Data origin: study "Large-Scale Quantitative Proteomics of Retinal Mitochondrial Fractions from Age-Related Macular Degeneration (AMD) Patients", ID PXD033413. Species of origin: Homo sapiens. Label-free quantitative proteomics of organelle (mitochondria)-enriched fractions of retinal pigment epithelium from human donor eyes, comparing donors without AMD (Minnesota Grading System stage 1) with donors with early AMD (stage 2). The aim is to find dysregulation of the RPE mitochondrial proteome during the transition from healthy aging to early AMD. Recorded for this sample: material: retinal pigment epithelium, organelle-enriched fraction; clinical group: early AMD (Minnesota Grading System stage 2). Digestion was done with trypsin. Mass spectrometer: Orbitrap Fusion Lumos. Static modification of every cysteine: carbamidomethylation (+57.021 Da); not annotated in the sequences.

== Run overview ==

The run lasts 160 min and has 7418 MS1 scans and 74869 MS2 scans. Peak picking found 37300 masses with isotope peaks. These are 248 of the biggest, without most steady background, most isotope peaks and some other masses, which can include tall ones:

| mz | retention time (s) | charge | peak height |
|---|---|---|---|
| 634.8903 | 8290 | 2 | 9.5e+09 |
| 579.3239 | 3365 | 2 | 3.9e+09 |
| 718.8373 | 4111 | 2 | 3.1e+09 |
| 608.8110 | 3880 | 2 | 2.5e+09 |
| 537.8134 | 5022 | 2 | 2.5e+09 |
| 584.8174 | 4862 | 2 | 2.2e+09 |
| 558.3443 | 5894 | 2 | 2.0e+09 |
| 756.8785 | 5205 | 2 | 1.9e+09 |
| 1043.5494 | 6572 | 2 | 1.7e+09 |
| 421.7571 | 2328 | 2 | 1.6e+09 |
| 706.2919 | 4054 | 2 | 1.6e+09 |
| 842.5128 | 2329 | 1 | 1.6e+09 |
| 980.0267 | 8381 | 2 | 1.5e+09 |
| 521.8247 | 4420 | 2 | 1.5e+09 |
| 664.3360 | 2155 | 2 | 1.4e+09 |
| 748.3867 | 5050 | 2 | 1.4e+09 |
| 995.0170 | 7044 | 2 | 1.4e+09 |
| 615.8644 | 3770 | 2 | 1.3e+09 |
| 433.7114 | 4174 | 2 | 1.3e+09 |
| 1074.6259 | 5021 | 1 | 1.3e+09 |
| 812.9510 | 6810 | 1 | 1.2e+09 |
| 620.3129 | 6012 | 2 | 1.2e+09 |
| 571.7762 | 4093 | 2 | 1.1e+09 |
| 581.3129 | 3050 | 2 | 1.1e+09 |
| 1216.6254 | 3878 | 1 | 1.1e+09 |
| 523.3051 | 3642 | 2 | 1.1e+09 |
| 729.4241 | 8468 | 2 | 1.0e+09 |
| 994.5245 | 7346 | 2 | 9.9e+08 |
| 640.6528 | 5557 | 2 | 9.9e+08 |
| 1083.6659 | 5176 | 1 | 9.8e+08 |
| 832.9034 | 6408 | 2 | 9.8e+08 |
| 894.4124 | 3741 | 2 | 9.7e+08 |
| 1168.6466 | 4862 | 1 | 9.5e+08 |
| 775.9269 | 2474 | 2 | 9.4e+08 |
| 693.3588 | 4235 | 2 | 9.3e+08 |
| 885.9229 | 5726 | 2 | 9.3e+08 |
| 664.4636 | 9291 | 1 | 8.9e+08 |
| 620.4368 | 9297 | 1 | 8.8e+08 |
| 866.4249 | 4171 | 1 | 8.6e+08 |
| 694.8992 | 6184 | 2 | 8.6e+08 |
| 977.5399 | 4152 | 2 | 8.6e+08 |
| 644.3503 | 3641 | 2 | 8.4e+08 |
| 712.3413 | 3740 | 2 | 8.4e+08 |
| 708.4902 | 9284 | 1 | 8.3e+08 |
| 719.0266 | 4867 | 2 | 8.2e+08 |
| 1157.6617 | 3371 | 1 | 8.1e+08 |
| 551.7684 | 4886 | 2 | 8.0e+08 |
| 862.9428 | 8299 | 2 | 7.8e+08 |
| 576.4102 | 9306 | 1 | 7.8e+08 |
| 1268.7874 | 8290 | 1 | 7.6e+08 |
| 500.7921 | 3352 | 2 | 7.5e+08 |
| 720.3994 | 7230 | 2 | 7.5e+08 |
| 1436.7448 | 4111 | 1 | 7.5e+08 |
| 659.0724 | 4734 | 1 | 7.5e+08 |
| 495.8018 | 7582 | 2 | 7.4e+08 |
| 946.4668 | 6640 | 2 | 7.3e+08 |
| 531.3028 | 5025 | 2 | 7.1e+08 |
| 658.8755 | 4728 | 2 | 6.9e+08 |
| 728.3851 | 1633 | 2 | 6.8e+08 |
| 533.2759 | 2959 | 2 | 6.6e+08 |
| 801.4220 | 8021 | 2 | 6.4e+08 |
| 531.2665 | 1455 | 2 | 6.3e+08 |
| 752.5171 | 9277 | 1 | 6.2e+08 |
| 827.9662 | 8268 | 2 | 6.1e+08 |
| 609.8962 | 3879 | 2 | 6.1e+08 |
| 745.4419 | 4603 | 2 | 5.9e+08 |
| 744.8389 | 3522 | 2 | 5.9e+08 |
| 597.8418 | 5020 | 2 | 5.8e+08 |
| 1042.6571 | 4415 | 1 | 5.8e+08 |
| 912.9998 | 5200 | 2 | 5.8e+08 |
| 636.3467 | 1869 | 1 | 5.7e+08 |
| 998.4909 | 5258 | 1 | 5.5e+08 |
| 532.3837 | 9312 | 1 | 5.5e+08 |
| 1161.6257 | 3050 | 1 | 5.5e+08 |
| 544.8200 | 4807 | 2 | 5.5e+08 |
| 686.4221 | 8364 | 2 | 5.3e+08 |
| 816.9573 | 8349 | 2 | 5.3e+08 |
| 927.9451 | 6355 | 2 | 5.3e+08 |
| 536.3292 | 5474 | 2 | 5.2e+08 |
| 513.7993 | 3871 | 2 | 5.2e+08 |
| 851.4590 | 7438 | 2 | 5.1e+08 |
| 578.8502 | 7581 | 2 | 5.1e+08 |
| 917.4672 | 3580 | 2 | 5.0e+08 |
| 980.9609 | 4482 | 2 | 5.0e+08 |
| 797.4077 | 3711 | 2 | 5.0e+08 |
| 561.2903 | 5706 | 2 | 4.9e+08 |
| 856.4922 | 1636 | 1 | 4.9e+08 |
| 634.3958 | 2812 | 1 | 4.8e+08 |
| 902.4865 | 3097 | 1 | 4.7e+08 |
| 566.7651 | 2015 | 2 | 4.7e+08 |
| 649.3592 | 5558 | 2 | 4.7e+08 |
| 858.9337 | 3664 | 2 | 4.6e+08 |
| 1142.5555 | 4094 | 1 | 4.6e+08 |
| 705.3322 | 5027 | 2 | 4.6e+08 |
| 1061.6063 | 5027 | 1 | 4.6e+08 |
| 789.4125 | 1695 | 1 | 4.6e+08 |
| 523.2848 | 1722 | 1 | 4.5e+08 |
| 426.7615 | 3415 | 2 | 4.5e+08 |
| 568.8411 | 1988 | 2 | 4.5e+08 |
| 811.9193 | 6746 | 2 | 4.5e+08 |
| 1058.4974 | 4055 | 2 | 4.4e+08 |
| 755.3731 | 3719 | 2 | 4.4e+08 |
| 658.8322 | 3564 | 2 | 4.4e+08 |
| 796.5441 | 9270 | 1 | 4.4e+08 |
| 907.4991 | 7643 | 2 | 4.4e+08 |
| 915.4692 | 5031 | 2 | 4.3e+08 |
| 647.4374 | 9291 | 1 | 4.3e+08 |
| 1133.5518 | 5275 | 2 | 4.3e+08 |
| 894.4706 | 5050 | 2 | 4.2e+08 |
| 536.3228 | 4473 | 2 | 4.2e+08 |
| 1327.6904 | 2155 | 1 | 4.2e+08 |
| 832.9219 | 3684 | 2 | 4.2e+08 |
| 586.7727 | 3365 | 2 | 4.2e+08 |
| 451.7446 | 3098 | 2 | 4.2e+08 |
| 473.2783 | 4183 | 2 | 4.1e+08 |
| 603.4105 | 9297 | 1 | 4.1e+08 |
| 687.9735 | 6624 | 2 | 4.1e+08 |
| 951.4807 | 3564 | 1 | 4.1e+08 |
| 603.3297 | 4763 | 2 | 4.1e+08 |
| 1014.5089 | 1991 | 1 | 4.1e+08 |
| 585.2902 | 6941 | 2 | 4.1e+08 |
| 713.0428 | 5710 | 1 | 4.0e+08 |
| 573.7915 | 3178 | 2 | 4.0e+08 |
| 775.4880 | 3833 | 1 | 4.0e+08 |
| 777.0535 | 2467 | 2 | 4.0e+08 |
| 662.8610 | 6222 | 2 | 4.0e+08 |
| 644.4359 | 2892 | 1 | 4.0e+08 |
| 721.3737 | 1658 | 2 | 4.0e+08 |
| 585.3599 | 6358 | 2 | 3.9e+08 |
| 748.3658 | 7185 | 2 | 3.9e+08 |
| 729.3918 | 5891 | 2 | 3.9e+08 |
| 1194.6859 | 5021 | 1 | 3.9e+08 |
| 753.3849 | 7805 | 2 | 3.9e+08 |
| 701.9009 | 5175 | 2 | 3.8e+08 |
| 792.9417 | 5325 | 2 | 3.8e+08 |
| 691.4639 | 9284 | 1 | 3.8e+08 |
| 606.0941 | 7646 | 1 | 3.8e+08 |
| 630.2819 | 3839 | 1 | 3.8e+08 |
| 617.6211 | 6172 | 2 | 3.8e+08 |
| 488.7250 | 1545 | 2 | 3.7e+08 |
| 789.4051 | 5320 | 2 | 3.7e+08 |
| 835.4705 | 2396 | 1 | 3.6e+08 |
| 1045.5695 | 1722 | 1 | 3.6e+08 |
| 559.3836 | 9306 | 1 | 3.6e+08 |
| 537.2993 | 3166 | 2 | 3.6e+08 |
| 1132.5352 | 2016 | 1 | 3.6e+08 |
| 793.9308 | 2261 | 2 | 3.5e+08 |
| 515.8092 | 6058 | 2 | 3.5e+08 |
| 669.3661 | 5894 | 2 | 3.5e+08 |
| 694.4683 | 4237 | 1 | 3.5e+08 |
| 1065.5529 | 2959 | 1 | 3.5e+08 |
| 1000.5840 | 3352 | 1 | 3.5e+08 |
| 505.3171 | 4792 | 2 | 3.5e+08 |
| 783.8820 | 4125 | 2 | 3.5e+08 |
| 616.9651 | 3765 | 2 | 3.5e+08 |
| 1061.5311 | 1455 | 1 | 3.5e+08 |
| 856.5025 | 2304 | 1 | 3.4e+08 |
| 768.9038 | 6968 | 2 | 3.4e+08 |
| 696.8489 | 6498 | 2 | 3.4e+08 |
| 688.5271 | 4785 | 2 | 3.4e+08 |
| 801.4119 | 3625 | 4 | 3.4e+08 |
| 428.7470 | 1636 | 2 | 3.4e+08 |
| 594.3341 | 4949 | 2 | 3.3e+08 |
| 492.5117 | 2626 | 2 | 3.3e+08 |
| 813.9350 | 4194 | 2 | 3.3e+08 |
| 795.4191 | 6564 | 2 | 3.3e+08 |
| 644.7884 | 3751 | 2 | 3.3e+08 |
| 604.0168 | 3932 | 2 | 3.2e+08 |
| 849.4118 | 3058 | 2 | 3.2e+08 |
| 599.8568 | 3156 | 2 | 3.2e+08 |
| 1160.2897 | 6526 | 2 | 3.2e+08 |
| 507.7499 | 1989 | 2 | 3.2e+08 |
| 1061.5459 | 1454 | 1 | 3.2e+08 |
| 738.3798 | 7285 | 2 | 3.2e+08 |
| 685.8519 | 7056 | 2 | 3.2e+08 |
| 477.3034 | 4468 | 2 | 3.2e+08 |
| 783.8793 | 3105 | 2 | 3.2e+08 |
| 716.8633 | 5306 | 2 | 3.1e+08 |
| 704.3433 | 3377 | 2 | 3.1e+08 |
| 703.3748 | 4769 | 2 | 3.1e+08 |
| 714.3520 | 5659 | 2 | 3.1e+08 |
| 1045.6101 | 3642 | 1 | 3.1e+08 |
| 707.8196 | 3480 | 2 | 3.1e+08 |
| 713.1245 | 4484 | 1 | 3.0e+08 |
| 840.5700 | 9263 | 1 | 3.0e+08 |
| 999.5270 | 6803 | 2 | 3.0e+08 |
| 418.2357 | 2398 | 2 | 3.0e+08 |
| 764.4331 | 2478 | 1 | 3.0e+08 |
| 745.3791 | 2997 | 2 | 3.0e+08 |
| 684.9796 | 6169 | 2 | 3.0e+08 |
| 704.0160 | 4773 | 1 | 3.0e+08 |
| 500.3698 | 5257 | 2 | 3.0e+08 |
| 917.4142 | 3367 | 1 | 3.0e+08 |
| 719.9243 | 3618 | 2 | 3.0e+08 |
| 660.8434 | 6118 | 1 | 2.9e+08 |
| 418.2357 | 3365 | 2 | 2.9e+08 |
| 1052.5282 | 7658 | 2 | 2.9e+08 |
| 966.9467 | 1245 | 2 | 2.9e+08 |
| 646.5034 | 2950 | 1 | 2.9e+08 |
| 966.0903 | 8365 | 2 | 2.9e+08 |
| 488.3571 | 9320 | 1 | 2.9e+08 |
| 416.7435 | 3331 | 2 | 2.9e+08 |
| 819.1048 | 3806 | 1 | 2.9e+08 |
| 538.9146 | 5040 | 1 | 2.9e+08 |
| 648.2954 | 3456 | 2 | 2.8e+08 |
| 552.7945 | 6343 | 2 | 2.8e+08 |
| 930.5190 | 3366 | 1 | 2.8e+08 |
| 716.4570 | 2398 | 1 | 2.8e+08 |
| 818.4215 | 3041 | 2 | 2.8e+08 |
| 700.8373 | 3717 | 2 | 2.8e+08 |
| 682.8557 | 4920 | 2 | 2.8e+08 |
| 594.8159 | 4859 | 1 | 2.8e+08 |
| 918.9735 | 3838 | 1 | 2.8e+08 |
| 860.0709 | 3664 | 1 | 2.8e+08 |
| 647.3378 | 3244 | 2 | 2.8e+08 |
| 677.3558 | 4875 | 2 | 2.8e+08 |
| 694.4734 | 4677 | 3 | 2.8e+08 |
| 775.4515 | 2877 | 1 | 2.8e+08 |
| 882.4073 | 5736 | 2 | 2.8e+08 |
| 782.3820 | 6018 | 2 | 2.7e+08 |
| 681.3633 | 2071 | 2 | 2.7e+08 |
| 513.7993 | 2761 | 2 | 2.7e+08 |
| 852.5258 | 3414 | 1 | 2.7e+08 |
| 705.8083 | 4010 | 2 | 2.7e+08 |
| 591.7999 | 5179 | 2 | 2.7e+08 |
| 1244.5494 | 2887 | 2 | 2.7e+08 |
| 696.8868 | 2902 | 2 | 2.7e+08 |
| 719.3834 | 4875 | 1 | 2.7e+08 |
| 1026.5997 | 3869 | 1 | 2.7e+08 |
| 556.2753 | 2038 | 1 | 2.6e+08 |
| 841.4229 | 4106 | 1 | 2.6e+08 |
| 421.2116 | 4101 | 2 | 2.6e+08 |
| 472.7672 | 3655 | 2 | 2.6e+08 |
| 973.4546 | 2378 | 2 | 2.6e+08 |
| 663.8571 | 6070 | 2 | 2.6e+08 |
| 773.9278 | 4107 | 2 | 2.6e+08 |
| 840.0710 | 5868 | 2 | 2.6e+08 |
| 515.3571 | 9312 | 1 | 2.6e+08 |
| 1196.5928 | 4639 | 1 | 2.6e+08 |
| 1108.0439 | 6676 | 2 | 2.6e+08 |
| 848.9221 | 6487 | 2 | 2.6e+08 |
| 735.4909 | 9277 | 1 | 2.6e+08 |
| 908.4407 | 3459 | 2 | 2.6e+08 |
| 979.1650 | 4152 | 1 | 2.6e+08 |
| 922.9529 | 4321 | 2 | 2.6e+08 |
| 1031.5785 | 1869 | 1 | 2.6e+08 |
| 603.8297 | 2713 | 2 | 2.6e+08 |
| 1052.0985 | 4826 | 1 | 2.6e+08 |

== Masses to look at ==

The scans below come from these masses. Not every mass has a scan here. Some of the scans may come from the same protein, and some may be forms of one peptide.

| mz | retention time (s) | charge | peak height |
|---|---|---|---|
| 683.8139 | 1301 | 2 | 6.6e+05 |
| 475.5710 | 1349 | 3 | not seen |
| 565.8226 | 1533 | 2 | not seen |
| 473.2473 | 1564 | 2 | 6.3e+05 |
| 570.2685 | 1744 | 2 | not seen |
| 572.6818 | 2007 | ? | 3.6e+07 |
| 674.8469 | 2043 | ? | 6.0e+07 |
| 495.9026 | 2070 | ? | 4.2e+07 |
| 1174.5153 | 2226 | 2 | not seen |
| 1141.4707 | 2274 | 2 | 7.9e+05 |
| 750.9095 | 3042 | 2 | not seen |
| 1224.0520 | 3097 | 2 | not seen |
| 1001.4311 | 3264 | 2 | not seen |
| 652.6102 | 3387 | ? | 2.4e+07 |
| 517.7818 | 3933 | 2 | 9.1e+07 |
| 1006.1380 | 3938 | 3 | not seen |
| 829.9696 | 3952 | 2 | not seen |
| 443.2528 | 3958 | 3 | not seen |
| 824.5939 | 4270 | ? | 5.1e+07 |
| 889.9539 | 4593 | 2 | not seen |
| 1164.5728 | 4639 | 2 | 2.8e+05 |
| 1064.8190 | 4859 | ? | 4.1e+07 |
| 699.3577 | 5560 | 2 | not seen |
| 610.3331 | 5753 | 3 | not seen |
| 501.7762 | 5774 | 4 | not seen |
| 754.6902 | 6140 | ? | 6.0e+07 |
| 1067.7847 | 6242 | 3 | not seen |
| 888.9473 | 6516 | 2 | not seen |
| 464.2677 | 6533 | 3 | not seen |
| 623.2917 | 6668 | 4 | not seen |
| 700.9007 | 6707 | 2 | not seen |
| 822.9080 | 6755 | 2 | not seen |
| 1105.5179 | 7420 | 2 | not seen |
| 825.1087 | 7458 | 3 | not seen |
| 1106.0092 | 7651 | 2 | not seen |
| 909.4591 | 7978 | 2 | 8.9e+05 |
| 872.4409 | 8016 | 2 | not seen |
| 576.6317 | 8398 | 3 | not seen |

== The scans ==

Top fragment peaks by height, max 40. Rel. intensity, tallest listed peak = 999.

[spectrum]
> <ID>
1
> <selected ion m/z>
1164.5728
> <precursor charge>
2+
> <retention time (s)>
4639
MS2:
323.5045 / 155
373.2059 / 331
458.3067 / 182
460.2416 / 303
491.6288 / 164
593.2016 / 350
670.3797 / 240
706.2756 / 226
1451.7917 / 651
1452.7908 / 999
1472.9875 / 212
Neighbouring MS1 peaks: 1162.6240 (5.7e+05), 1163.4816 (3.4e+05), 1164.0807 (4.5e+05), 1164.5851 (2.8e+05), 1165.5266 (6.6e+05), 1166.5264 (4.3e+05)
Best candidate: DLMENCIPNNQLSKPDALVR with an M+1 precursor, 60%; alternatively another sequence or form, 40%
Peak annotations:
458.3067,y4
670.3797,y6
1451.7917,y13
1452.7908,y13 iso1

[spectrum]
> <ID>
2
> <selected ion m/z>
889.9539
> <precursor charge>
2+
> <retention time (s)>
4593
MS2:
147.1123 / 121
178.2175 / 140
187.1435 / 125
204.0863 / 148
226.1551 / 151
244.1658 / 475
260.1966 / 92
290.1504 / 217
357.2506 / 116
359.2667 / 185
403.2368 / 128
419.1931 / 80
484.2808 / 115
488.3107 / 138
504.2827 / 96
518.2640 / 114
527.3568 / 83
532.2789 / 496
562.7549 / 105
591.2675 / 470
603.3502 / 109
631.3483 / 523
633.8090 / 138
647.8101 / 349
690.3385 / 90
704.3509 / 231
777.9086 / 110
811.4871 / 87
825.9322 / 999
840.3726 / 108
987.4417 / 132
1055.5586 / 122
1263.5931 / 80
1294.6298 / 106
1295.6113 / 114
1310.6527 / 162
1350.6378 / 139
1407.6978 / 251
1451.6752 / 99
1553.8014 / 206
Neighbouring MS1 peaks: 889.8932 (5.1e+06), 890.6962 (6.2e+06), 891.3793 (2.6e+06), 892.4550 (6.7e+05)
Best candidate: GAPPSSNIEDFHGLLPK, 99%
Peak annotations:
147.1123,y1
226.1551,y2-H2O
244.1658,y2
357.2506,y3
527.3568,y5
811.4871,y7
825.9322,y15++
1055.5586,y9
1553.8014,y14

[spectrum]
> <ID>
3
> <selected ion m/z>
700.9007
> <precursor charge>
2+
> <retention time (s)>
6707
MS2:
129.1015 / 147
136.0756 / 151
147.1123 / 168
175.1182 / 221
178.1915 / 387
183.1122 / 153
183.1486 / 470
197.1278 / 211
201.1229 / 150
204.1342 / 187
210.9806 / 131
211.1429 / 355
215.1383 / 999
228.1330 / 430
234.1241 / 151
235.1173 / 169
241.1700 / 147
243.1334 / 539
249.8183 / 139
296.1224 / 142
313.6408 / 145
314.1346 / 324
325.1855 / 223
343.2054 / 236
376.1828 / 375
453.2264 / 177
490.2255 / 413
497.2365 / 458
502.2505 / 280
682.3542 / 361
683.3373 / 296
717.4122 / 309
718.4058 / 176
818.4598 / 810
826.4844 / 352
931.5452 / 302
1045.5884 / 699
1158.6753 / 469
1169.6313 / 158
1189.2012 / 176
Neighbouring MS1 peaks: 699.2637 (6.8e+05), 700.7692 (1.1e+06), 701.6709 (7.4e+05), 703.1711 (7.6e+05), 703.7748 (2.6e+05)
Best candidate: EILNLTSELLQK, 98%
Peak annotations:
129.1015,y1-H2O
147.1123,y1
215.1383,a2
243.1334,b2
717.4122,y6
818.4598,y7
931.5452,y8
1045.5884,y9
1158.6753,y10

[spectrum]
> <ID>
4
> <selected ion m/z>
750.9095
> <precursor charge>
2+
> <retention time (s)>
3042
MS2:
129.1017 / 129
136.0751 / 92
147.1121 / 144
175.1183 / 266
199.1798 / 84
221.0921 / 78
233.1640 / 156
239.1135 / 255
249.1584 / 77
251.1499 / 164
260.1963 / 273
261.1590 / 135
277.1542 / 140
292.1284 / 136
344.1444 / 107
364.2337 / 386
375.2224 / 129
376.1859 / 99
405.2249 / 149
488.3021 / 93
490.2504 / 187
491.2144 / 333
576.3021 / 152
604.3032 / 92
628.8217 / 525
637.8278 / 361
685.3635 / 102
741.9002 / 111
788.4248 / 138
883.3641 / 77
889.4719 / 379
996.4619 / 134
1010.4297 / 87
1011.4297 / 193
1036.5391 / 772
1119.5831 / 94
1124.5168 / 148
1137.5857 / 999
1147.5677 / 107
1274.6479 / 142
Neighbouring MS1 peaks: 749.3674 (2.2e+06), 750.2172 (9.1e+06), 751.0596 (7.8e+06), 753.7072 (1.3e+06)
Best candidate: ILHTFTNSVIAER, 99%
Peak annotations:
175.1183,y1
199.1798,a2
239.1135,internal HT
251.1499,internal LH
364.2337,b3
628.8217,y11-H2O++
637.8278,y11++
685.3635,y12-H2O++
741.9002,parent-H2O++
788.4248,y7
889.4719,y8
1036.5391,y9
1119.5831,y10-H2O
1137.5857,y10
1274.6479,y11

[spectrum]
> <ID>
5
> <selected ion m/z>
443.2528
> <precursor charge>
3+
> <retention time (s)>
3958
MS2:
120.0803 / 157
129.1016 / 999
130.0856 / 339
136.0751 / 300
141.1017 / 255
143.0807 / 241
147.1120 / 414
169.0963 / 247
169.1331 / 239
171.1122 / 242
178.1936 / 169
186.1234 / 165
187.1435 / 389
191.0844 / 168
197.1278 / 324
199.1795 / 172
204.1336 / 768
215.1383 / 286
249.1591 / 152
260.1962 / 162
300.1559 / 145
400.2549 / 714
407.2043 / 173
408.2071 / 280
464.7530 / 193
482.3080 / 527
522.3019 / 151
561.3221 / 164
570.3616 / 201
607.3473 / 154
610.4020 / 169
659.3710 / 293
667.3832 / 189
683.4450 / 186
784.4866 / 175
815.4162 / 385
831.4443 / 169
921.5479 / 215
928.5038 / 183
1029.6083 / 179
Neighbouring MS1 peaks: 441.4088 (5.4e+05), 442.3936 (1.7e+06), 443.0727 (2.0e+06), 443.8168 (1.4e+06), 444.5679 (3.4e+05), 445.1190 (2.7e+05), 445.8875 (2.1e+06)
Best candidate: PTAHHTLGLPVGK, 99%
Peak annotations:
129.1016,y1-H2O
130.0856,y1-NH3
147.1120,y1
169.1331,internal PV-CO
171.1122,a2
186.1234,y2-H2O
187.1435,internal TL-CO
197.1278,internal PV
204.1336,y2
215.1383,internal TL
400.2549,y4
407.2043,b4
408.2071,b8++
464.7530,b9++
570.3616,y6
607.3473,y12-NH3++
683.4450,y7
784.4866,y8
815.4162,b8
921.5479,y9
928.5038,b9

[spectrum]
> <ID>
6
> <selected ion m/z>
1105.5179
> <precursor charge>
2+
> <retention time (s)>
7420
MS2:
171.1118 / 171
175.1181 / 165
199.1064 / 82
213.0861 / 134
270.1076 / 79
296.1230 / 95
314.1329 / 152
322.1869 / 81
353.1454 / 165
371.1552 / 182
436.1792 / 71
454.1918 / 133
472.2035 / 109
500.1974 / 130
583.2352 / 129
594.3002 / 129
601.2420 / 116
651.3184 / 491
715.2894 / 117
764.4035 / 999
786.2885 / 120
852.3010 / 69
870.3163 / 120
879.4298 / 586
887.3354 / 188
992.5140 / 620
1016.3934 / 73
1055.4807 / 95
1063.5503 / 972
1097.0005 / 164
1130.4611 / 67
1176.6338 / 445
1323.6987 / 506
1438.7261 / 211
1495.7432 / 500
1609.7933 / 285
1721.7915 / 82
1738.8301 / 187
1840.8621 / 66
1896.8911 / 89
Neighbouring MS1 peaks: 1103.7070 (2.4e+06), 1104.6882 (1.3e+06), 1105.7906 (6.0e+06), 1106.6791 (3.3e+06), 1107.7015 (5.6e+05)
Best candidate: TPDGTENGDFLALDLGGTNFR, 99%
Peak annotations:
171.1118,a2
175.1181,y1
199.1064,b2
213.0861,internal PD
270.1076,internal PDG
296.1230,b3-H2O
314.1329,b3
322.1869,y2
353.1454,b4-H2O
371.1552,b4
454.1918,b5-H2O
472.2035,b5
500.1974,internal PDGTE
583.2352,b6-H2O
594.3002,y5
601.2420,b6
651.3184,y6
715.2894,b7
764.4035,y7
870.3163,b9-NH3
879.4298,y8
887.3354,b9
992.5140,y9
1016.3934,b10-H2O
1063.5503,y10
1097.0005,parent-NH3++
1130.4611,b11-NH3
1176.6338,y11
1323.6987,y12
1438.7261,y13
1495.7432,y14
1609.7933,y15
1721.7915,y16-NH3
1738.8301,y16
1896.8911,y18

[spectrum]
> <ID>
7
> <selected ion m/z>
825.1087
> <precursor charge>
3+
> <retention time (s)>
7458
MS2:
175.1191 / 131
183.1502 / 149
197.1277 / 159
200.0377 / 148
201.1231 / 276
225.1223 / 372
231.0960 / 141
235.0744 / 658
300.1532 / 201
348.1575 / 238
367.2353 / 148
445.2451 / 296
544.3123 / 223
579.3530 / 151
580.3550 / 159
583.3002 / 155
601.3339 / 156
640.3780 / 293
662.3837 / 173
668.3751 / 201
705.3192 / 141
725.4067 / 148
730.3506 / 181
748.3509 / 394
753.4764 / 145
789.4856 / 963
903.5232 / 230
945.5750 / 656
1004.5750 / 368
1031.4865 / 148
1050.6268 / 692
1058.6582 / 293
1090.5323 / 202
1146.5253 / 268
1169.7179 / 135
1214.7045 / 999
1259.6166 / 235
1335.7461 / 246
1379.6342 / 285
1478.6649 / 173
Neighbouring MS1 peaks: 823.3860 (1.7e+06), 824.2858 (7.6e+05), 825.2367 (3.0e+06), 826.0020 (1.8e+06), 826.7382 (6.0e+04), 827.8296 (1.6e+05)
Best candidate: HHSVTWPATELPITQLTSSIVR, 90%
Peak annotations:
175.1191,y1
544.3123,y5-NH3
662.3837,y6
730.3506,b6-H2O
748.3509,b6
903.5232,y8
1004.5750,y9
1146.5253,b10
1214.7045,y11
1259.6166,b11

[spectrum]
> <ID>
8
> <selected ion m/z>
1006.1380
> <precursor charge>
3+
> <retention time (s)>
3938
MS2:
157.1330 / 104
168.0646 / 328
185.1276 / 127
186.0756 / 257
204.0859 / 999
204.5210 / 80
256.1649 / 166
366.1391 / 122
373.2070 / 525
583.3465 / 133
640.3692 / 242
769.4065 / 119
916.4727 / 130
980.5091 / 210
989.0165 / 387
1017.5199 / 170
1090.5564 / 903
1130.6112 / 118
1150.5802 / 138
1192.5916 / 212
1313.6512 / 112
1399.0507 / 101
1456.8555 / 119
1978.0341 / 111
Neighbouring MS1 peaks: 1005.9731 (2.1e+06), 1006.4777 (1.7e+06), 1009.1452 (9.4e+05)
Best candidate: ALAYGEKNLTFEGPLPEK with an N-glycan of about 1038 Da, composition not settled, taking the precursor as the M+1 isotope peak, 90%
Peak annotations:
157.1330,a2
168.0646,HexNAc-2H2O
185.1276,b2
186.0756,HexNAc-H2O
204.0859,HexNAc
256.1649,b3
366.1391,HexHexNAc
373.2070,y3
583.3465,y5
640.3692,y6
769.4065,y7
916.4727,y8
989.0165,Y0++
1017.5199,y9
1090.5564,Y1++
1130.6112,y10

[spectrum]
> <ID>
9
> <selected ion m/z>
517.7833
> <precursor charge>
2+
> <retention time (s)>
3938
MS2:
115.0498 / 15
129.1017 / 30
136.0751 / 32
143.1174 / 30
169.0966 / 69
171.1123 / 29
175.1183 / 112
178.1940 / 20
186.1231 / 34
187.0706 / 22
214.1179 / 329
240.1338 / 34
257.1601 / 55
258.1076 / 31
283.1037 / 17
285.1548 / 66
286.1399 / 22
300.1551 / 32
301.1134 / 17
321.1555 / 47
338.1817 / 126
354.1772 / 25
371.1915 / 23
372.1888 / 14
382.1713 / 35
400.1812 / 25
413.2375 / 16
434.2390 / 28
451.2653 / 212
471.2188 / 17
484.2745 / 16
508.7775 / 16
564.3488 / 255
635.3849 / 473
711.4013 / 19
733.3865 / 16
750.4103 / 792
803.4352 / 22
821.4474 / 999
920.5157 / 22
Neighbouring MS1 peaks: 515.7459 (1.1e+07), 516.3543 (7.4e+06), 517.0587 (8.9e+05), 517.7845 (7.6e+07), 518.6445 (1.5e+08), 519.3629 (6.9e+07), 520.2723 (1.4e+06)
Best candidate: GGVADALLYR, 99%
Peak annotations:
115.0498,b2
136.0751,immonium Y
143.1174,internal VA-CO
171.1123,internal VA
175.1183,y1
186.1231,a3
187.0706,internal AD
214.1179,b3
257.1601,a4
258.1076,internal ADA
285.1548,b4
286.1399,internal VAD
300.1551,internal DAL
321.1555,y2-NH3
338.1817,y2
371.1915,internal ADAL
372.1888,a5
382.1713,b5-H2O
400.1812,b5
413.2375,internal DALL
434.2390,y3-NH3
451.2653,y3
471.2188,b6
508.7775,parent-H2O++
564.3488,y4
635.3849,y5
733.3865,y6-NH3
750.4103,y6
803.4352,y7-H2O
821.4474,y7
920.5157,y8

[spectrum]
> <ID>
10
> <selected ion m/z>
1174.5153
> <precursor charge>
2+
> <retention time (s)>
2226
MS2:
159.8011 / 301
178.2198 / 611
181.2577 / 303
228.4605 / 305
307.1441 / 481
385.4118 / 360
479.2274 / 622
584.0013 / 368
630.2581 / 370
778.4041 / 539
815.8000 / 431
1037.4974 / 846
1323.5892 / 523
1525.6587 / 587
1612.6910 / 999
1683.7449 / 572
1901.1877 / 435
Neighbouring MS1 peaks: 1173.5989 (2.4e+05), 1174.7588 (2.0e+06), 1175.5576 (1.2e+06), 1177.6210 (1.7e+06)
Best candidate: GGSYTQAASSDSAQGSDVSLTACK, 90%
Peak annotations:
307.1441,y2
479.2274,y4
778.4041,y7
1037.4974,y10
1525.6587,y15
1612.6910,y16
1683.7449,y17

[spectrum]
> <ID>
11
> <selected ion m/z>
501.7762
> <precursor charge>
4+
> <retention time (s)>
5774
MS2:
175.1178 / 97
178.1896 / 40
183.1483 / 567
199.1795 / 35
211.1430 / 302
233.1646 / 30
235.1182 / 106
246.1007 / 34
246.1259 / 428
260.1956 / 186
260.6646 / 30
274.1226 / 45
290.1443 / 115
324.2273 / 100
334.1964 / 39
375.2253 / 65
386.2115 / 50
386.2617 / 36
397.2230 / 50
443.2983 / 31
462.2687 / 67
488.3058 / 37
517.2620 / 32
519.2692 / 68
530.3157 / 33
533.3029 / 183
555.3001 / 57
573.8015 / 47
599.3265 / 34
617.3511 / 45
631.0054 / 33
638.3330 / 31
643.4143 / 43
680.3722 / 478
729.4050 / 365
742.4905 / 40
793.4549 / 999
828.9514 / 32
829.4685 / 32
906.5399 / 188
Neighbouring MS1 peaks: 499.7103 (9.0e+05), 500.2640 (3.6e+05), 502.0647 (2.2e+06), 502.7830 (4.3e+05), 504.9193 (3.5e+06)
Best candidate: IPHSIFSLHNLQEIDLK, 99%
Peak annotations:
183.1483,a2
211.1430,b2
260.1956,y2
375.2253,y3
488.3058,y4
530.3157,b5-H2O
555.3001,y9++
573.8015,b10++
617.3511,y5
631.0054,y16+++
828.9514,y14++

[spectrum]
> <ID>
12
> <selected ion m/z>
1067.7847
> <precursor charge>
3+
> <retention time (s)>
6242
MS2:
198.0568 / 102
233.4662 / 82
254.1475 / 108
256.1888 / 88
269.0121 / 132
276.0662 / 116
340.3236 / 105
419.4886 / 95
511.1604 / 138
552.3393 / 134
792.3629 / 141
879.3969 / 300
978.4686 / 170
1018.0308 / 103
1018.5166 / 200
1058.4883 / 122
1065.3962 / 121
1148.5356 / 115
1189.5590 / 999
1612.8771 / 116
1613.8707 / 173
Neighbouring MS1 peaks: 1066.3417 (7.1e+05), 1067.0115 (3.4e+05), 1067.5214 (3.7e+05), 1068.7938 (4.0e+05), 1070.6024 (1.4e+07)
Best candidate: AESQCLCPSGWAGAYCDVPNVSCDIAASR, 60%; alternatively another sequence or form, 40%
Peak annotations:
276.0662,internal CD
792.3629,y7
879.3969,y8
978.4686,y9
1189.5590,y11

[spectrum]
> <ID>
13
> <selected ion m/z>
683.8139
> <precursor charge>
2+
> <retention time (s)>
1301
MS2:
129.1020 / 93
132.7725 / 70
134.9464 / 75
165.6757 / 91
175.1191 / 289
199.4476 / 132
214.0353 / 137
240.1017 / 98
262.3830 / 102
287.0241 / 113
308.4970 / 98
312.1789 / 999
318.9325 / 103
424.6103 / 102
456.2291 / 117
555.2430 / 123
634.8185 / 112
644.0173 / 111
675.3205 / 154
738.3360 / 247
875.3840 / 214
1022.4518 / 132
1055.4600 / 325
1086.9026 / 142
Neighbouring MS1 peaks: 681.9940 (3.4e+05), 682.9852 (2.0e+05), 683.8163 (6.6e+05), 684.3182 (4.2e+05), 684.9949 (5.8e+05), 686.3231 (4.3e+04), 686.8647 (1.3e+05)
Best candidate: GTVSFHSHSDHR, 99%
Peak annotations:
175.1191,y1
312.1789,y2
555.2430,y9++
738.3360,y6
875.3840,y7
1022.4518,y8
1055.4600,b10

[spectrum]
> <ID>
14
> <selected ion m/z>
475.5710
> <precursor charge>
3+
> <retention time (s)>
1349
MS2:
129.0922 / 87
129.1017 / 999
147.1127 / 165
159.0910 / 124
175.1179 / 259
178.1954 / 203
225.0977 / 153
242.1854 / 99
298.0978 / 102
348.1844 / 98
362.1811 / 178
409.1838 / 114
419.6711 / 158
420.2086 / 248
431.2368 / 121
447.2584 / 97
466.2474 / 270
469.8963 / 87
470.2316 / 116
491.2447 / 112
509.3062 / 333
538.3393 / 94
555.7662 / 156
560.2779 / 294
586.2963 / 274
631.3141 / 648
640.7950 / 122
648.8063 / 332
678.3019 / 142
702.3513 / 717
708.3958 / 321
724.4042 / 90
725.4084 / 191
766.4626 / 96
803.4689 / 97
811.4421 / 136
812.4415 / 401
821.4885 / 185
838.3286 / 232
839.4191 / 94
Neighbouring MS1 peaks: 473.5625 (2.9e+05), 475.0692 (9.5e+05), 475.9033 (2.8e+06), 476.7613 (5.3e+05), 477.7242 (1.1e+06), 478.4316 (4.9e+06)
Best candidate: KWEAAHAAEQQR, 99%
Peak annotations:
159.0910,immonium W
175.1179,y1
362.1811,b6++
409.1838,internal EAAH
420.2086,y7++
431.2368,y3
469.8963,parent-NH3+++
470.2316,parent-NH3+++ iso1
491.2447,y9++
555.7662,y10++
560.2779,y4
586.2963,b5
631.3141,y5
648.8063,y11++
702.3513,y6

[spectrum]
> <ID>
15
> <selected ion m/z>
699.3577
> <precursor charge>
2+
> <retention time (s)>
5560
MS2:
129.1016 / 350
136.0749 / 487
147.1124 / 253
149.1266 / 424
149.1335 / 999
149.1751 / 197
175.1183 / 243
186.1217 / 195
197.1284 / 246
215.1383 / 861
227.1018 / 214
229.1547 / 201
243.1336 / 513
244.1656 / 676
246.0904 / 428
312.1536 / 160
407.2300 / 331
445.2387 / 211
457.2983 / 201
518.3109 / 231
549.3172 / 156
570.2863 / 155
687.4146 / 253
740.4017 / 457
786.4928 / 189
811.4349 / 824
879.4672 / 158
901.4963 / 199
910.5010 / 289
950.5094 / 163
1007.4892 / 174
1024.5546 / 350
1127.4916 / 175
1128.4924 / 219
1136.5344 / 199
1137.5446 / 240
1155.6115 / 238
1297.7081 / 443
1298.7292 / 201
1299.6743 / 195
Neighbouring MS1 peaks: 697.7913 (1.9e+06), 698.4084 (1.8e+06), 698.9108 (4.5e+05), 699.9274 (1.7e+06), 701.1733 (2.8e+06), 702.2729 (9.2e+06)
Best candidate: ELMNVAGLYYPK, 99%
Peak annotations:
129.1016,y1-H2O
136.0749,immonium Y
147.1124,y1
215.1383,a2
243.1336,b2
244.1656,y2
246.0904,internal MN
407.2300,y3
570.2863,y4
740.4017,y6
811.4349,y7
910.5010,y8
1024.5546,y9
1136.5344,b10-H2O
1137.5446,b10-NH3

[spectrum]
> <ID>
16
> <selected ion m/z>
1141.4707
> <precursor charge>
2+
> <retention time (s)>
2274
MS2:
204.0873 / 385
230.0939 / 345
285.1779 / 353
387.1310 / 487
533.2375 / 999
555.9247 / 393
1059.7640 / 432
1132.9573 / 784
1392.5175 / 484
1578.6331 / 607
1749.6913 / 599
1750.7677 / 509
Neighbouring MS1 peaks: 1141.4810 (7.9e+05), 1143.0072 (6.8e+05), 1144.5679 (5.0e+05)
Best candidate: CPEGFLGEYCQHRDPCEK, 60%; alternatively another sequence or form, 40%
Peak annotations:
230.0939,a2
387.1310,b3
533.2375,y4
1132.9573,parent-NH3++
1578.6331,y12
1749.6913,b14

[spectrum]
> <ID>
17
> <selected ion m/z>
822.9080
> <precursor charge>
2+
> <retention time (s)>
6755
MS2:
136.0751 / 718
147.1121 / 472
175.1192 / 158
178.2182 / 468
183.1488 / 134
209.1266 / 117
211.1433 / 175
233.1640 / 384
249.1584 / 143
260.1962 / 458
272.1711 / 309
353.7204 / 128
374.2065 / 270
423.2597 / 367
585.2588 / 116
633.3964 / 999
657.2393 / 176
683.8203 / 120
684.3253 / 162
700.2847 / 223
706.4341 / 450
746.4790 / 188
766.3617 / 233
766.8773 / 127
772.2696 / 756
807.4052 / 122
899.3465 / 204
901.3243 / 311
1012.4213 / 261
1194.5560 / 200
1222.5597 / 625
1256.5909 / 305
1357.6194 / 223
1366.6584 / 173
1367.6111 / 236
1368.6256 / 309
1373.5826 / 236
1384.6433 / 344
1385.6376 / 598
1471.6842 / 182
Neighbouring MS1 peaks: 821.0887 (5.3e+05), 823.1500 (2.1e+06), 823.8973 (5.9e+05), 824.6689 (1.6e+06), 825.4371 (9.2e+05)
Best candidate: LFQEDDEIPLYLK with a sodium ion in place of a proton (+21.982 Da); the site is not settled, 90%
Peak annotations:
136.0751,immonium Y
147.1121,y1
183.1488,internal IP-CO
211.1433,internal IP
233.1640,a2
260.1962,y2
374.2065,internal PLY
423.2597,y3
633.3964,y5
683.8203,y11-H2O++
684.3253,y11-NH3++
746.4790,y6
766.3617,y12++
899.3465,b7
1012.4213,b8
1194.5560,a10
1222.5597,b10
1256.5909,y10
1357.6194,a11
1366.6584,y11-H2O
1367.6111,b11-H2O
1368.6256,b11-H2O iso1
1384.6433,y11
1385.6376,b11

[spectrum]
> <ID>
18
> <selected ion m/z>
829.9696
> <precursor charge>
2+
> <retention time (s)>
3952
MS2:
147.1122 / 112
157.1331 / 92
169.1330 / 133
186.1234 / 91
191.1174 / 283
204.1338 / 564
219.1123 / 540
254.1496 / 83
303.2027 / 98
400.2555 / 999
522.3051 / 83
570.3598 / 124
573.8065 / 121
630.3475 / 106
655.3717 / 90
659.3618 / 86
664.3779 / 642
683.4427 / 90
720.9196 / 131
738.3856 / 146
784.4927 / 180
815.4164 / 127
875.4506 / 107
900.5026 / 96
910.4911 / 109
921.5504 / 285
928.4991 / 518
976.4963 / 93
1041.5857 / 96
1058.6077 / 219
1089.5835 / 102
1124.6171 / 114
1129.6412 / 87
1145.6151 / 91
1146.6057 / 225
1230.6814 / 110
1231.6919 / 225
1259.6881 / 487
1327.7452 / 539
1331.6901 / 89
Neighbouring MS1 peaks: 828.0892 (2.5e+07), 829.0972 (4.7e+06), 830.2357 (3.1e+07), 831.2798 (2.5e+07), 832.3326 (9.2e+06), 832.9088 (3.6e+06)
Compared with scan 5, this peptide measures about 331.19 Da heavier. The peaks in common include that scan's y1, y2, y4, y6, y7, y8 and y9. Moved by the same mass, divided by the ion's charge: scan 5's b4 to 738.3856 (b7 here), b8 to 1146.6057 (b11 here), b8++ to 573.8065 (b11++ here), b9 to 1259.6881 (b12 here), b9++ to 630.3475 (b12++ here).
Best candidate: FALPTAHHTLGLPVGK, 99%
Peak annotations:
147.1122,y1
186.1234,y2-H2O
191.1174,a2
204.1338,y2
219.1123,b2
254.1496,internal PVG
303.2027,y3
400.2555,y4
570.3598,y6
573.8065,b11++
630.3475,b12++
655.3717,y13-H2O++
664.3779,y13++
683.4427,y7
720.9196,y14++
738.3856,b7
784.4927,y8
875.4506,b8
921.5504,y9
976.4963,b9
1041.5857,y10-NH3
1058.6077,y10
1089.5835,b10
1129.6412,y11
1146.6057,b11
1230.6814,y12
1231.6919,a12
1259.6881,b12
1327.7452,y13

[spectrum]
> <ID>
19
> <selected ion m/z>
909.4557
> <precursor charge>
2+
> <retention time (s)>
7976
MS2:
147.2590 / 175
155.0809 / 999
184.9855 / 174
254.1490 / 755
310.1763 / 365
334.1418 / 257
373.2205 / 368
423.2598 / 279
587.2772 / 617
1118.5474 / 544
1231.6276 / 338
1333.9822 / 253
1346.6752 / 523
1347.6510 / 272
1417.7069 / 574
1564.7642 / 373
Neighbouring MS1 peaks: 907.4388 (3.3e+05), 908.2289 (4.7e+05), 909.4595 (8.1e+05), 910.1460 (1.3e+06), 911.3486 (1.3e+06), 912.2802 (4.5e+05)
Best candidate: PGVFADIEQYQFLYK, 99%
Peak annotations:
155.0809,b2
254.1490,b3
310.1763,y2
423.2598,y3
587.2772,b6
1118.5474,y8
1231.6276,y9
1346.6752,y10
1417.7069,y11
1564.7642,y12

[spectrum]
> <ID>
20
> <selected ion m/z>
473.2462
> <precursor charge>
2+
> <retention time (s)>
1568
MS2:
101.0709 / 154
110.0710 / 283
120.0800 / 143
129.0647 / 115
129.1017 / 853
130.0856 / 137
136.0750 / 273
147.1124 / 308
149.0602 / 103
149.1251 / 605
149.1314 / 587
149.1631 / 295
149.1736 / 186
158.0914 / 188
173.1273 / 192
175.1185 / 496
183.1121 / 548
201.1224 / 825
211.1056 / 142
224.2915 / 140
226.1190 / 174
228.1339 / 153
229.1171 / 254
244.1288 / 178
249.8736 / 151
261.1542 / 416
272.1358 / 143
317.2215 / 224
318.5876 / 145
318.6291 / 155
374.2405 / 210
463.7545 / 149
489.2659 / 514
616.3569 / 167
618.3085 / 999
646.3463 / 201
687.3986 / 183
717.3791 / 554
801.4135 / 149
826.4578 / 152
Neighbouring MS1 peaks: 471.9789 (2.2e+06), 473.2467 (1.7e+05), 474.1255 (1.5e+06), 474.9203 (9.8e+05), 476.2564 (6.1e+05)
Best candidate: EVVEDINK, 99%
Peak annotations:
129.1017,y1-H2O
130.0856,y1-NH3
147.1124,y1
201.1224,a2
211.1056,b2-H2O
229.1171,b2
244.1288,y2-NH3
261.1542,y2
374.2405,y3
489.2659,y4
618.3085,y5
717.3791,y6

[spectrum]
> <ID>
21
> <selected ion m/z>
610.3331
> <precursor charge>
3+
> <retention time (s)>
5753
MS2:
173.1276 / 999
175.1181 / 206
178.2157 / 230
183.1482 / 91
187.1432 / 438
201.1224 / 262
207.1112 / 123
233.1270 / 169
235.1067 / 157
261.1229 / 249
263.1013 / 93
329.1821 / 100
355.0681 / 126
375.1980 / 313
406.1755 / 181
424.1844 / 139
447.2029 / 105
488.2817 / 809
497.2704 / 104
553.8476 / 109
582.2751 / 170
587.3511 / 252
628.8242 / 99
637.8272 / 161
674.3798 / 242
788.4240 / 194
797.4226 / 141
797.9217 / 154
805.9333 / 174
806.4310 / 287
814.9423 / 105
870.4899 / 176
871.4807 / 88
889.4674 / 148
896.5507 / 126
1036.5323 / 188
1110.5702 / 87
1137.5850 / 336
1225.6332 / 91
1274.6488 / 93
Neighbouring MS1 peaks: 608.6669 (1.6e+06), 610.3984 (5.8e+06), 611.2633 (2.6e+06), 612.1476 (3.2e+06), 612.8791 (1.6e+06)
Against scan 4, the neutral mass is about 328.17 Da heavier. The peaks in common include that scan's y1, y7, y8, y9, y10, y11 and y11++.
Best candidate: SLQILHTFTNSVIAER, 99%
Peak annotations:
173.1276,a2
175.1181,y1
201.1224,b2
329.1821,b3
375.1980,y3
488.2817,y4
587.3511,y5
628.8242,y11-H2O++
637.8272,y11++
674.3798,y6
788.4240,y7
805.9333,y14-H2O++
806.4310,y14-NH3++
814.9423,y14++
871.4807,y15++
889.4674,y8
1036.5323,y9
1137.5850,y10
1225.6332,b11-NH3
1274.6488,y11

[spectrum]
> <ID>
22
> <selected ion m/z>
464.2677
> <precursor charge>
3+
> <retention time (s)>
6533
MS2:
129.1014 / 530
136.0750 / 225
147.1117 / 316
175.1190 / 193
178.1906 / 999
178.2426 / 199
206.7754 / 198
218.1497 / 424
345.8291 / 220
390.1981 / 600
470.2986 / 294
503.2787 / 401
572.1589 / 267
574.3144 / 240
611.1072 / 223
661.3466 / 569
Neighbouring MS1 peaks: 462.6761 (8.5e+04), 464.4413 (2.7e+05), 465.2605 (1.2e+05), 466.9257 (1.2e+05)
Best candidate: IKLDLFSALGDAK, 99%
Peak annotations:
129.1014,y1-H2O
147.1117,y1
218.1497,y2
390.1981,y4
470.2986,b4
503.2787,y5
574.3144,y6
661.3466,y7

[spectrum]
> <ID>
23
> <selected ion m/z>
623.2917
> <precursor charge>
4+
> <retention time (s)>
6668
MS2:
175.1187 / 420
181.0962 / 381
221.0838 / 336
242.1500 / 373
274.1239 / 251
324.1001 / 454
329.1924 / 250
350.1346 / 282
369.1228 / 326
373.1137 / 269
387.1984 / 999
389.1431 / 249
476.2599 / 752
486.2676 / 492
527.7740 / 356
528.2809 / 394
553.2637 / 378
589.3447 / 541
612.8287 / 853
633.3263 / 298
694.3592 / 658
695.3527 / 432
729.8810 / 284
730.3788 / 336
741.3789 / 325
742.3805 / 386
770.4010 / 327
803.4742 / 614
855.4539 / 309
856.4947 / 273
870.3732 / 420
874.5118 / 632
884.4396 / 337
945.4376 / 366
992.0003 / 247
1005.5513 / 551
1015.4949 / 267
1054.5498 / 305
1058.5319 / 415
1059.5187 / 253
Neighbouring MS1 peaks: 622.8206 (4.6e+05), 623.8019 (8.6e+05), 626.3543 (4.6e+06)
Best candidate: none found
A peptide near this m/z would explain some peaks: AAVMATLLFPGR (2+), giving y1 175.1187, b3 242.1500, y3 329.1924, y4 476.2599, y5 589.3447, y7 803.4742, y8 874.5118, y9 1005.5513

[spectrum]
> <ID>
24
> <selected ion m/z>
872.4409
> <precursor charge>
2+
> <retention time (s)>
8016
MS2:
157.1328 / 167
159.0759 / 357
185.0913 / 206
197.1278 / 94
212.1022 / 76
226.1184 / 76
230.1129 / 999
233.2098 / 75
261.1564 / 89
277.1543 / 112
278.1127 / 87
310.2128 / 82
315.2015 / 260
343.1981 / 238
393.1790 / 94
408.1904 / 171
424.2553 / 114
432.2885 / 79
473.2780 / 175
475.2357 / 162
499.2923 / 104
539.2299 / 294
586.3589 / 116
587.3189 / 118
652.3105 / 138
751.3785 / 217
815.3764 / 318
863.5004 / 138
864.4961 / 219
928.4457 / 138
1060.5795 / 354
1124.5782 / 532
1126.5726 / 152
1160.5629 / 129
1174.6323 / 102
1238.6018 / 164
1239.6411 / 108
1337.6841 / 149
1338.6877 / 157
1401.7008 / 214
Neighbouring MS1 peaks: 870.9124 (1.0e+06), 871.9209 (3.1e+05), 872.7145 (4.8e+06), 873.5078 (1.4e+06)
Best candidate: SAAIYNPVIYIMM(ox)NK, 95%
Peak annotations:
159.0759,b2
197.1278,internal PV
212.1022,b3-H2O
230.1129,b3
261.1564,y2
277.1543,internal IY
278.1127,internal YN
310.2128,internal PVI
315.2015,a4
343.1981,b4
408.1904,y3
424.2553,internal NPVI
473.2780,internal PVIY
475.2357,y4-CH4SO
539.2299,y4
586.3589,internal PVIYI
652.3105,y5
751.3785,y6-CH4SO
815.3764,y6
928.4457,y7
1060.5795,y9-CH4SO
1124.5782,y9
1174.6323,y10-CH4SO
1337.6841,y11-CH4SO
1338.6877,y11-CH4SO iso1
1401.7008,y11

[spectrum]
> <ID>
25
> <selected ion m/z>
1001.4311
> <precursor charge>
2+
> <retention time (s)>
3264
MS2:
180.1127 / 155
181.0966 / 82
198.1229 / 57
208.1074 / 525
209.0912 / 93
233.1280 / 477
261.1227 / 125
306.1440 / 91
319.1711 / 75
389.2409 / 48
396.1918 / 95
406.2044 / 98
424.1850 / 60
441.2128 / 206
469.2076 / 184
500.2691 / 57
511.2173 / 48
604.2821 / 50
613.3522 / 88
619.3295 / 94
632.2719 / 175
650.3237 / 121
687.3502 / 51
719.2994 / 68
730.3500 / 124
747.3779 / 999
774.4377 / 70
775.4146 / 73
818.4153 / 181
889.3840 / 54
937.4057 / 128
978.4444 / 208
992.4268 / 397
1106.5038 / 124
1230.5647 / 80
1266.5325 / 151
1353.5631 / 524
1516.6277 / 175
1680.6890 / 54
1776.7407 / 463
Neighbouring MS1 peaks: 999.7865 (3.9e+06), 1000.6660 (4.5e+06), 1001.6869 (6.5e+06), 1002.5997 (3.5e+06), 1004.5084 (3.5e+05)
Best candidate: QPPYYSCQCAPPFSGSR, 99%
Peak annotations:
198.1229,a2
208.1074,b2-H2O
209.0912,b2-NH3
233.1280,internal PY-CO
261.1227,internal PY
306.1440,b3-NH3
319.1711,y3
406.2044,y4
424.1850,internal PYY
469.2076,b4-NH3
511.2173,internal PYYS
632.2719,b5-NH3
650.3237,y6
719.2994,b6-NH3
730.3500,y7-NH3
747.3779,y7
818.4153,y8
937.4057,y16++
978.4444,y9
992.4268,parent-H2O++
1106.5038,y10
1266.5325,y11
1353.5631,y12
1516.6277,y13
1776.7407,y15

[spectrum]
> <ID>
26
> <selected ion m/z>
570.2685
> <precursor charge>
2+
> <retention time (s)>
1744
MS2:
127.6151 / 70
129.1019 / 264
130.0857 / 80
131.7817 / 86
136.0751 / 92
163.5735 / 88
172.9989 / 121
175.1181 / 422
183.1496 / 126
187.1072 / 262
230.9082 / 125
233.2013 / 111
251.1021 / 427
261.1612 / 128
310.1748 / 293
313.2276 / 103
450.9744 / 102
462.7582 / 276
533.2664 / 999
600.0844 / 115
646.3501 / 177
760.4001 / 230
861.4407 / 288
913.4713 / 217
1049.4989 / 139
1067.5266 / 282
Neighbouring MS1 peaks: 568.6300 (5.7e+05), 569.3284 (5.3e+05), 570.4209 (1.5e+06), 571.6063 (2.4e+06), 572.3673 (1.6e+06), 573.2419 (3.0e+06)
Best candidate: DYTNLPSSSR, 99%
Peak annotations:
136.0751,immonium Y
175.1181,y1
251.1021,a2
533.2664,y5
646.3501,y6
760.4001,y7
861.4407,y8

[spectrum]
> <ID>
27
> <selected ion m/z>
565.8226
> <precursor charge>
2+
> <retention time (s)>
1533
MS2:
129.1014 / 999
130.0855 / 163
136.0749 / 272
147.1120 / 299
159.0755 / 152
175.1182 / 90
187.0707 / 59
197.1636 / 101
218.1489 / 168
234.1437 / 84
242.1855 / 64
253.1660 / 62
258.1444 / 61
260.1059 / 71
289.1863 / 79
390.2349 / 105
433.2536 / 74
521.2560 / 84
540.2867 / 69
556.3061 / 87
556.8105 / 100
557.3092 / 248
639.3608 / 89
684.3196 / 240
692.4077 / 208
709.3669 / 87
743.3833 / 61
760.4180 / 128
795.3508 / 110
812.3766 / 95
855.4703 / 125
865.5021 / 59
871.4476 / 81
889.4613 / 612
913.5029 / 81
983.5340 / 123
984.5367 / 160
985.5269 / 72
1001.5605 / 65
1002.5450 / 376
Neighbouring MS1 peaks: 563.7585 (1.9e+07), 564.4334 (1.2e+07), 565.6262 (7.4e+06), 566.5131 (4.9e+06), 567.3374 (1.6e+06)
Best candidate: KIEQELTAAK, 99%
Peak annotations:
129.1014,y1-H2O
130.0855,y1-NH3
147.1120,y1
218.1489,y2
242.1855,b2
289.1863,y3
390.2349,y4
556.8105,parent-H2O++
557.3092,parent-NH3++
743.3833,y7-NH3
760.4180,y7
871.4476,y8-H2O
889.4613,y8
913.5029,b8
984.5367,b9
985.5269,y9-NH3
1002.5450,y9

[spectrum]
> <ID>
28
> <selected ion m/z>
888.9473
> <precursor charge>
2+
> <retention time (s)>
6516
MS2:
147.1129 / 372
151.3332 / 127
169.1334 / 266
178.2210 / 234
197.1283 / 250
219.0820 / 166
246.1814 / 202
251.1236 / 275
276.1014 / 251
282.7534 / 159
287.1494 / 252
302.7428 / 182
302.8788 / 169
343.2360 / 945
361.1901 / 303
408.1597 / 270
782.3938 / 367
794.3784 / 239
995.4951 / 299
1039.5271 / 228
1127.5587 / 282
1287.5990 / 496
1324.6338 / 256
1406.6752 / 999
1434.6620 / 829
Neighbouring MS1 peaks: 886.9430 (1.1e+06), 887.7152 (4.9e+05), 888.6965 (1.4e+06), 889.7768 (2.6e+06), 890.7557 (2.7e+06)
Best candidate: FRYPFAPMYGGFPVK, 90%
Peak annotations:
147.1129,y1
169.1334,internal PV-CO
197.1283,internal PV
246.1814,y2
287.1494,b2-NH3
343.2360,y3
782.3938,b6
995.4951,y9
1287.5990,b11
1406.6752,a12
1434.6620,b12

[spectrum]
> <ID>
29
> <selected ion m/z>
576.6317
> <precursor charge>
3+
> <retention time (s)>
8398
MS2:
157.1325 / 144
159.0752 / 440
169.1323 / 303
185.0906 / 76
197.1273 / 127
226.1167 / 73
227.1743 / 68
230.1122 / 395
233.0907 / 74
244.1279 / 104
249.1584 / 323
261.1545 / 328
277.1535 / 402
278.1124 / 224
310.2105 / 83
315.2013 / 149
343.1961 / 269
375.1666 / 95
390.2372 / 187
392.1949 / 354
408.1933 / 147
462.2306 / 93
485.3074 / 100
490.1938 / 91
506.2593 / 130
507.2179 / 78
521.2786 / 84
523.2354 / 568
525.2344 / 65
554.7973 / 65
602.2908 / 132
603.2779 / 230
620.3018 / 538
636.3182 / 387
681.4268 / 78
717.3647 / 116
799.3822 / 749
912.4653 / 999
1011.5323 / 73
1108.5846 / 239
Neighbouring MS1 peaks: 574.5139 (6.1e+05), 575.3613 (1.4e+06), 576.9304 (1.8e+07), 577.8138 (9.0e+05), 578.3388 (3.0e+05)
Against scan 24, this peptide measures about 15.99 Da lighter. Recurring here: scan 24's b2, b3, b4 and y2. Shifted by that mass: that scan's y3 to 392.1949, y4 to 523.2354, y5 to 636.3182, y6 to 799.3822, y7 to 912.4653.
Best candidate: SAAIYNPVIYIMMNK, 99%
Peak annotations:
159.0752,b2
169.1323,internal PV-CO
197.1273,internal PV
230.1122,b3
244.1279,y2-NH3
249.1584,internal IY-CO
261.1545,y2
277.1535,internal IY
278.1124,internal YN
310.2105,internal PVI
315.2013,a4
343.1961,b4
375.1666,y3-NH3
390.2372,internal IYI
392.1949,y3
408.1933,internal YIM
462.2306,internal AIYN
506.2593,b5
521.2786,internal IYIM
523.2354,y4
554.7973,y9++
602.2908,b6-H2O
603.2779,b6-NH3
620.3018,b6
636.3182,y5
799.3822,y6
912.4653,y7
1011.5323,y8
1108.5846,y9

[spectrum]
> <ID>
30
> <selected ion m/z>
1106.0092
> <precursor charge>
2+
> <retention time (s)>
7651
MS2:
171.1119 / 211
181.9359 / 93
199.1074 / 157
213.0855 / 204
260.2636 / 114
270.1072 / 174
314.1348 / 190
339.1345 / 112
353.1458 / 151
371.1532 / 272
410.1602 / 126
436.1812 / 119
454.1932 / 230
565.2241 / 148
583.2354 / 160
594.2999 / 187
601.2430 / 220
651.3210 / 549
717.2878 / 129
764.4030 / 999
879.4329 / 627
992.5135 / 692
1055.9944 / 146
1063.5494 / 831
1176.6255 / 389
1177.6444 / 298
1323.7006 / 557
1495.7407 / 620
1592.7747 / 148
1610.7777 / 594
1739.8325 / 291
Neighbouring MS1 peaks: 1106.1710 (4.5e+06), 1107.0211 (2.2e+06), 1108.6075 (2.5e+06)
Best candidate: TPDGTEN(deam)GDFLALDLGGTNFR, 40%; alternatively another sequence or form, 60%
Peak annotations:
171.1119,a2
199.1074,b2
213.0855,internal PD
270.1072,internal PDG
314.1348,b3
353.1458,b4-H2O
371.1532,b4
454.1932,b5-H2O
583.2354,b6-H2O
594.2999,y5
601.2430,b6
651.3210,y6
764.4030,y7
879.4329,y8
992.5135,y9
1063.5494,y10
1176.6255,y11
1323.7006,y12
1495.7407,y14
1592.7747,y15-H2O
1610.7777,y15
1739.8325,y16

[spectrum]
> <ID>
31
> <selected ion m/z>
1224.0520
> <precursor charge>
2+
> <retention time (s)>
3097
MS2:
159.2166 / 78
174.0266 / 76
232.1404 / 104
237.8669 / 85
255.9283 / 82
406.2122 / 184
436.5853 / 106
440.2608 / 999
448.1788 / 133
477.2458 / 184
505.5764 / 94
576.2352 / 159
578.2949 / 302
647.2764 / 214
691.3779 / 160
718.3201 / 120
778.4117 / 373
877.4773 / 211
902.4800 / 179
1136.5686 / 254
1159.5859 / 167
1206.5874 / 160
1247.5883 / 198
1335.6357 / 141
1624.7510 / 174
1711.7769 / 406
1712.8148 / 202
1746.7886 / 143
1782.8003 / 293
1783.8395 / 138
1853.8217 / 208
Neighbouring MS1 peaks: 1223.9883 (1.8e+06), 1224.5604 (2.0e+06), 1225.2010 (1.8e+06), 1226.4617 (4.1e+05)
Relative to scan 10, the neutral mass is about 99.07 Da heavier. Shifted by that mass: scan 10's y2 to 406.2122 (y3 here), y4 to 578.2949 (y5 here), y7 to 877.4773 (y8 here), y10 to 1136.5686 (y11 here), y15 to 1624.7510 (y16 here).
Best candidate: GGSYTQAASSDSAQGSDVSLTACKV, 99%
Peak annotations:
406.2122,y3
448.1788,b5-H2O
477.2458,y4
576.2352,b6-H2O
578.2949,y5
647.2764,b7-H2O
691.3779,y6
718.3201,b8-H2O
778.4117,y7
877.4773,y8
1136.5686,y11
1247.5883,y12-NH3
1335.6357,y13
1624.7510,y16
1711.7769,y17
1782.8003,y18
1853.8217,y19

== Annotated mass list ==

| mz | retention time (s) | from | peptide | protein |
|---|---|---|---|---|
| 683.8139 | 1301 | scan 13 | GTVSFHSHSDHR | CSDE1 |
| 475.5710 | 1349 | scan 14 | KWEAAHAAEQQR | a variant or close relative of HLA-A |
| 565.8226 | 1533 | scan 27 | KIEQELTAAK | CHMP4B |
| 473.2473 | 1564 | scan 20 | EVVEDINK | BAG5 |
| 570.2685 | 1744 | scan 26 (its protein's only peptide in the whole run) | DYTNLPSSSR | CSF1R (rests on one peptide) |
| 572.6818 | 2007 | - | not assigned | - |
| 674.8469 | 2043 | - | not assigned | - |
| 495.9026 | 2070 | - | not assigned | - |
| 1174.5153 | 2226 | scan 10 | GGSYTQAASSDSAQGSDVSLTACK | HLA-A |
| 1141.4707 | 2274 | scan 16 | CPEGFLGEYCQHRDPCEK (uncertain) | NOTCH2 (or a close relative), if the peptide is right |
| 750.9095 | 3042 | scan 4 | ILHTFTNSVIAER | CYP4V2 |
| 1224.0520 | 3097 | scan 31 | GGSYTQAASSDSAQGSDVSLTACKV | HLA-A |
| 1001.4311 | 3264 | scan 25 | QPPYYSCQCAPPFSGSR | NOTCH2 |
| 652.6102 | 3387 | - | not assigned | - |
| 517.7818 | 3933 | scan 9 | GGVADALLYR | COX7A2 |
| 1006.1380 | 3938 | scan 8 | ALAYGEKNLTFEGPLPEK, glycosylated (about 1038 Da of glycan, composition uncertain), taking the precursor as the M+1 isotope peak | SIAE |
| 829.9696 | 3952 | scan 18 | FALPTAHHTLGLPVGK | CYB5R1 |
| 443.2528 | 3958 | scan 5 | PTAHHTLGLPVGK | CYB5R1 |
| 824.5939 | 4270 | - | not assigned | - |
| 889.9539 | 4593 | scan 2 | GAPPSSNIEDFHGLLPK | MATR3 |
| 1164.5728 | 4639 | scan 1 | DLMENCIPNNQLSKPDALVR with an M+1 precursor (uncertain) | MACO1, if the peptide is right |
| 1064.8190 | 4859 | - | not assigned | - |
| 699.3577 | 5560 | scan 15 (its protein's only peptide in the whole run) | ELMNVAGLYYPK | PLA2G4C (rests on one peptide) |
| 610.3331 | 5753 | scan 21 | SLQILHTFTNSVIAER | CYP4V2 |
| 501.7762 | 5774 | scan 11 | IPHSIFSLHNLQEIDLK | LRRC8A |
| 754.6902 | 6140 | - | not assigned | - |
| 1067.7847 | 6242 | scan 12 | AESQCLCPSGWAGAYCDVPNVSCDIAASR (uncertain) | NOTCH2, if the peptide is right |
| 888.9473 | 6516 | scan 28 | FRYPFAPMYGGFPVK | TMEM68 |
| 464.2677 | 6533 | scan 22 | IKLDLFSALGDAK | MACO1 |
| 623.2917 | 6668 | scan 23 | not assigned | - |
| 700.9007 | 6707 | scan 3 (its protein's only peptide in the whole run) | EILNLTSELLQK | SETD3 (rests on one peptide) |
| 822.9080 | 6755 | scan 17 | LFQEDDEIPLYLK, carrying a sodium ion in place of a proton (+21.982 Da) at an undetermined site | COX7A2 |
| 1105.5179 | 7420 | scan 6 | TPDGTENGDFLALDLGGTNFR | HK1 |
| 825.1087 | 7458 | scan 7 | HHSVTWPATELPITQLTSSIVR | FOXRED2 |
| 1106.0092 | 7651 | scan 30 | TPDGTEN(deam)GDFLALDLGGTNFR (only a guess) | HK1, if the peptide is right |
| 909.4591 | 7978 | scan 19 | PGVFADIEQYQFLYK | PTPRZ1 |
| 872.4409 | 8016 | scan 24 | SAAIYNPVIYIMM(ox)NK | RHO |
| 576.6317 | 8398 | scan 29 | SAAIYNPVIYIMMNK | RHO |

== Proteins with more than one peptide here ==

- Scans 4 and 21: 2 peptides of Cytochrome P450 4V2 (CYP4V2, Q6ZWL3). These scans cover residues 257-272 of its 525 residues.
- Scans 5 and 18: 2 peptides of NADH-cytochrome b5 reductase 1 (CYB5R1, Q9UHQ9). These scans cover residues 66-81 of its 305 residues.
- Scans 9 and 17: 2 peptides of Cytochrome c oxidase subunit 7A2, mitochondrial (COX7A2, P14406). These scans cover residues 34-56 of its 83 residues.
- Scans 10, 14 and 31: 3 peptides of HLA class I histocompatibility antigen, A alpha chain (HLA-A, P04439) or of its close relatives.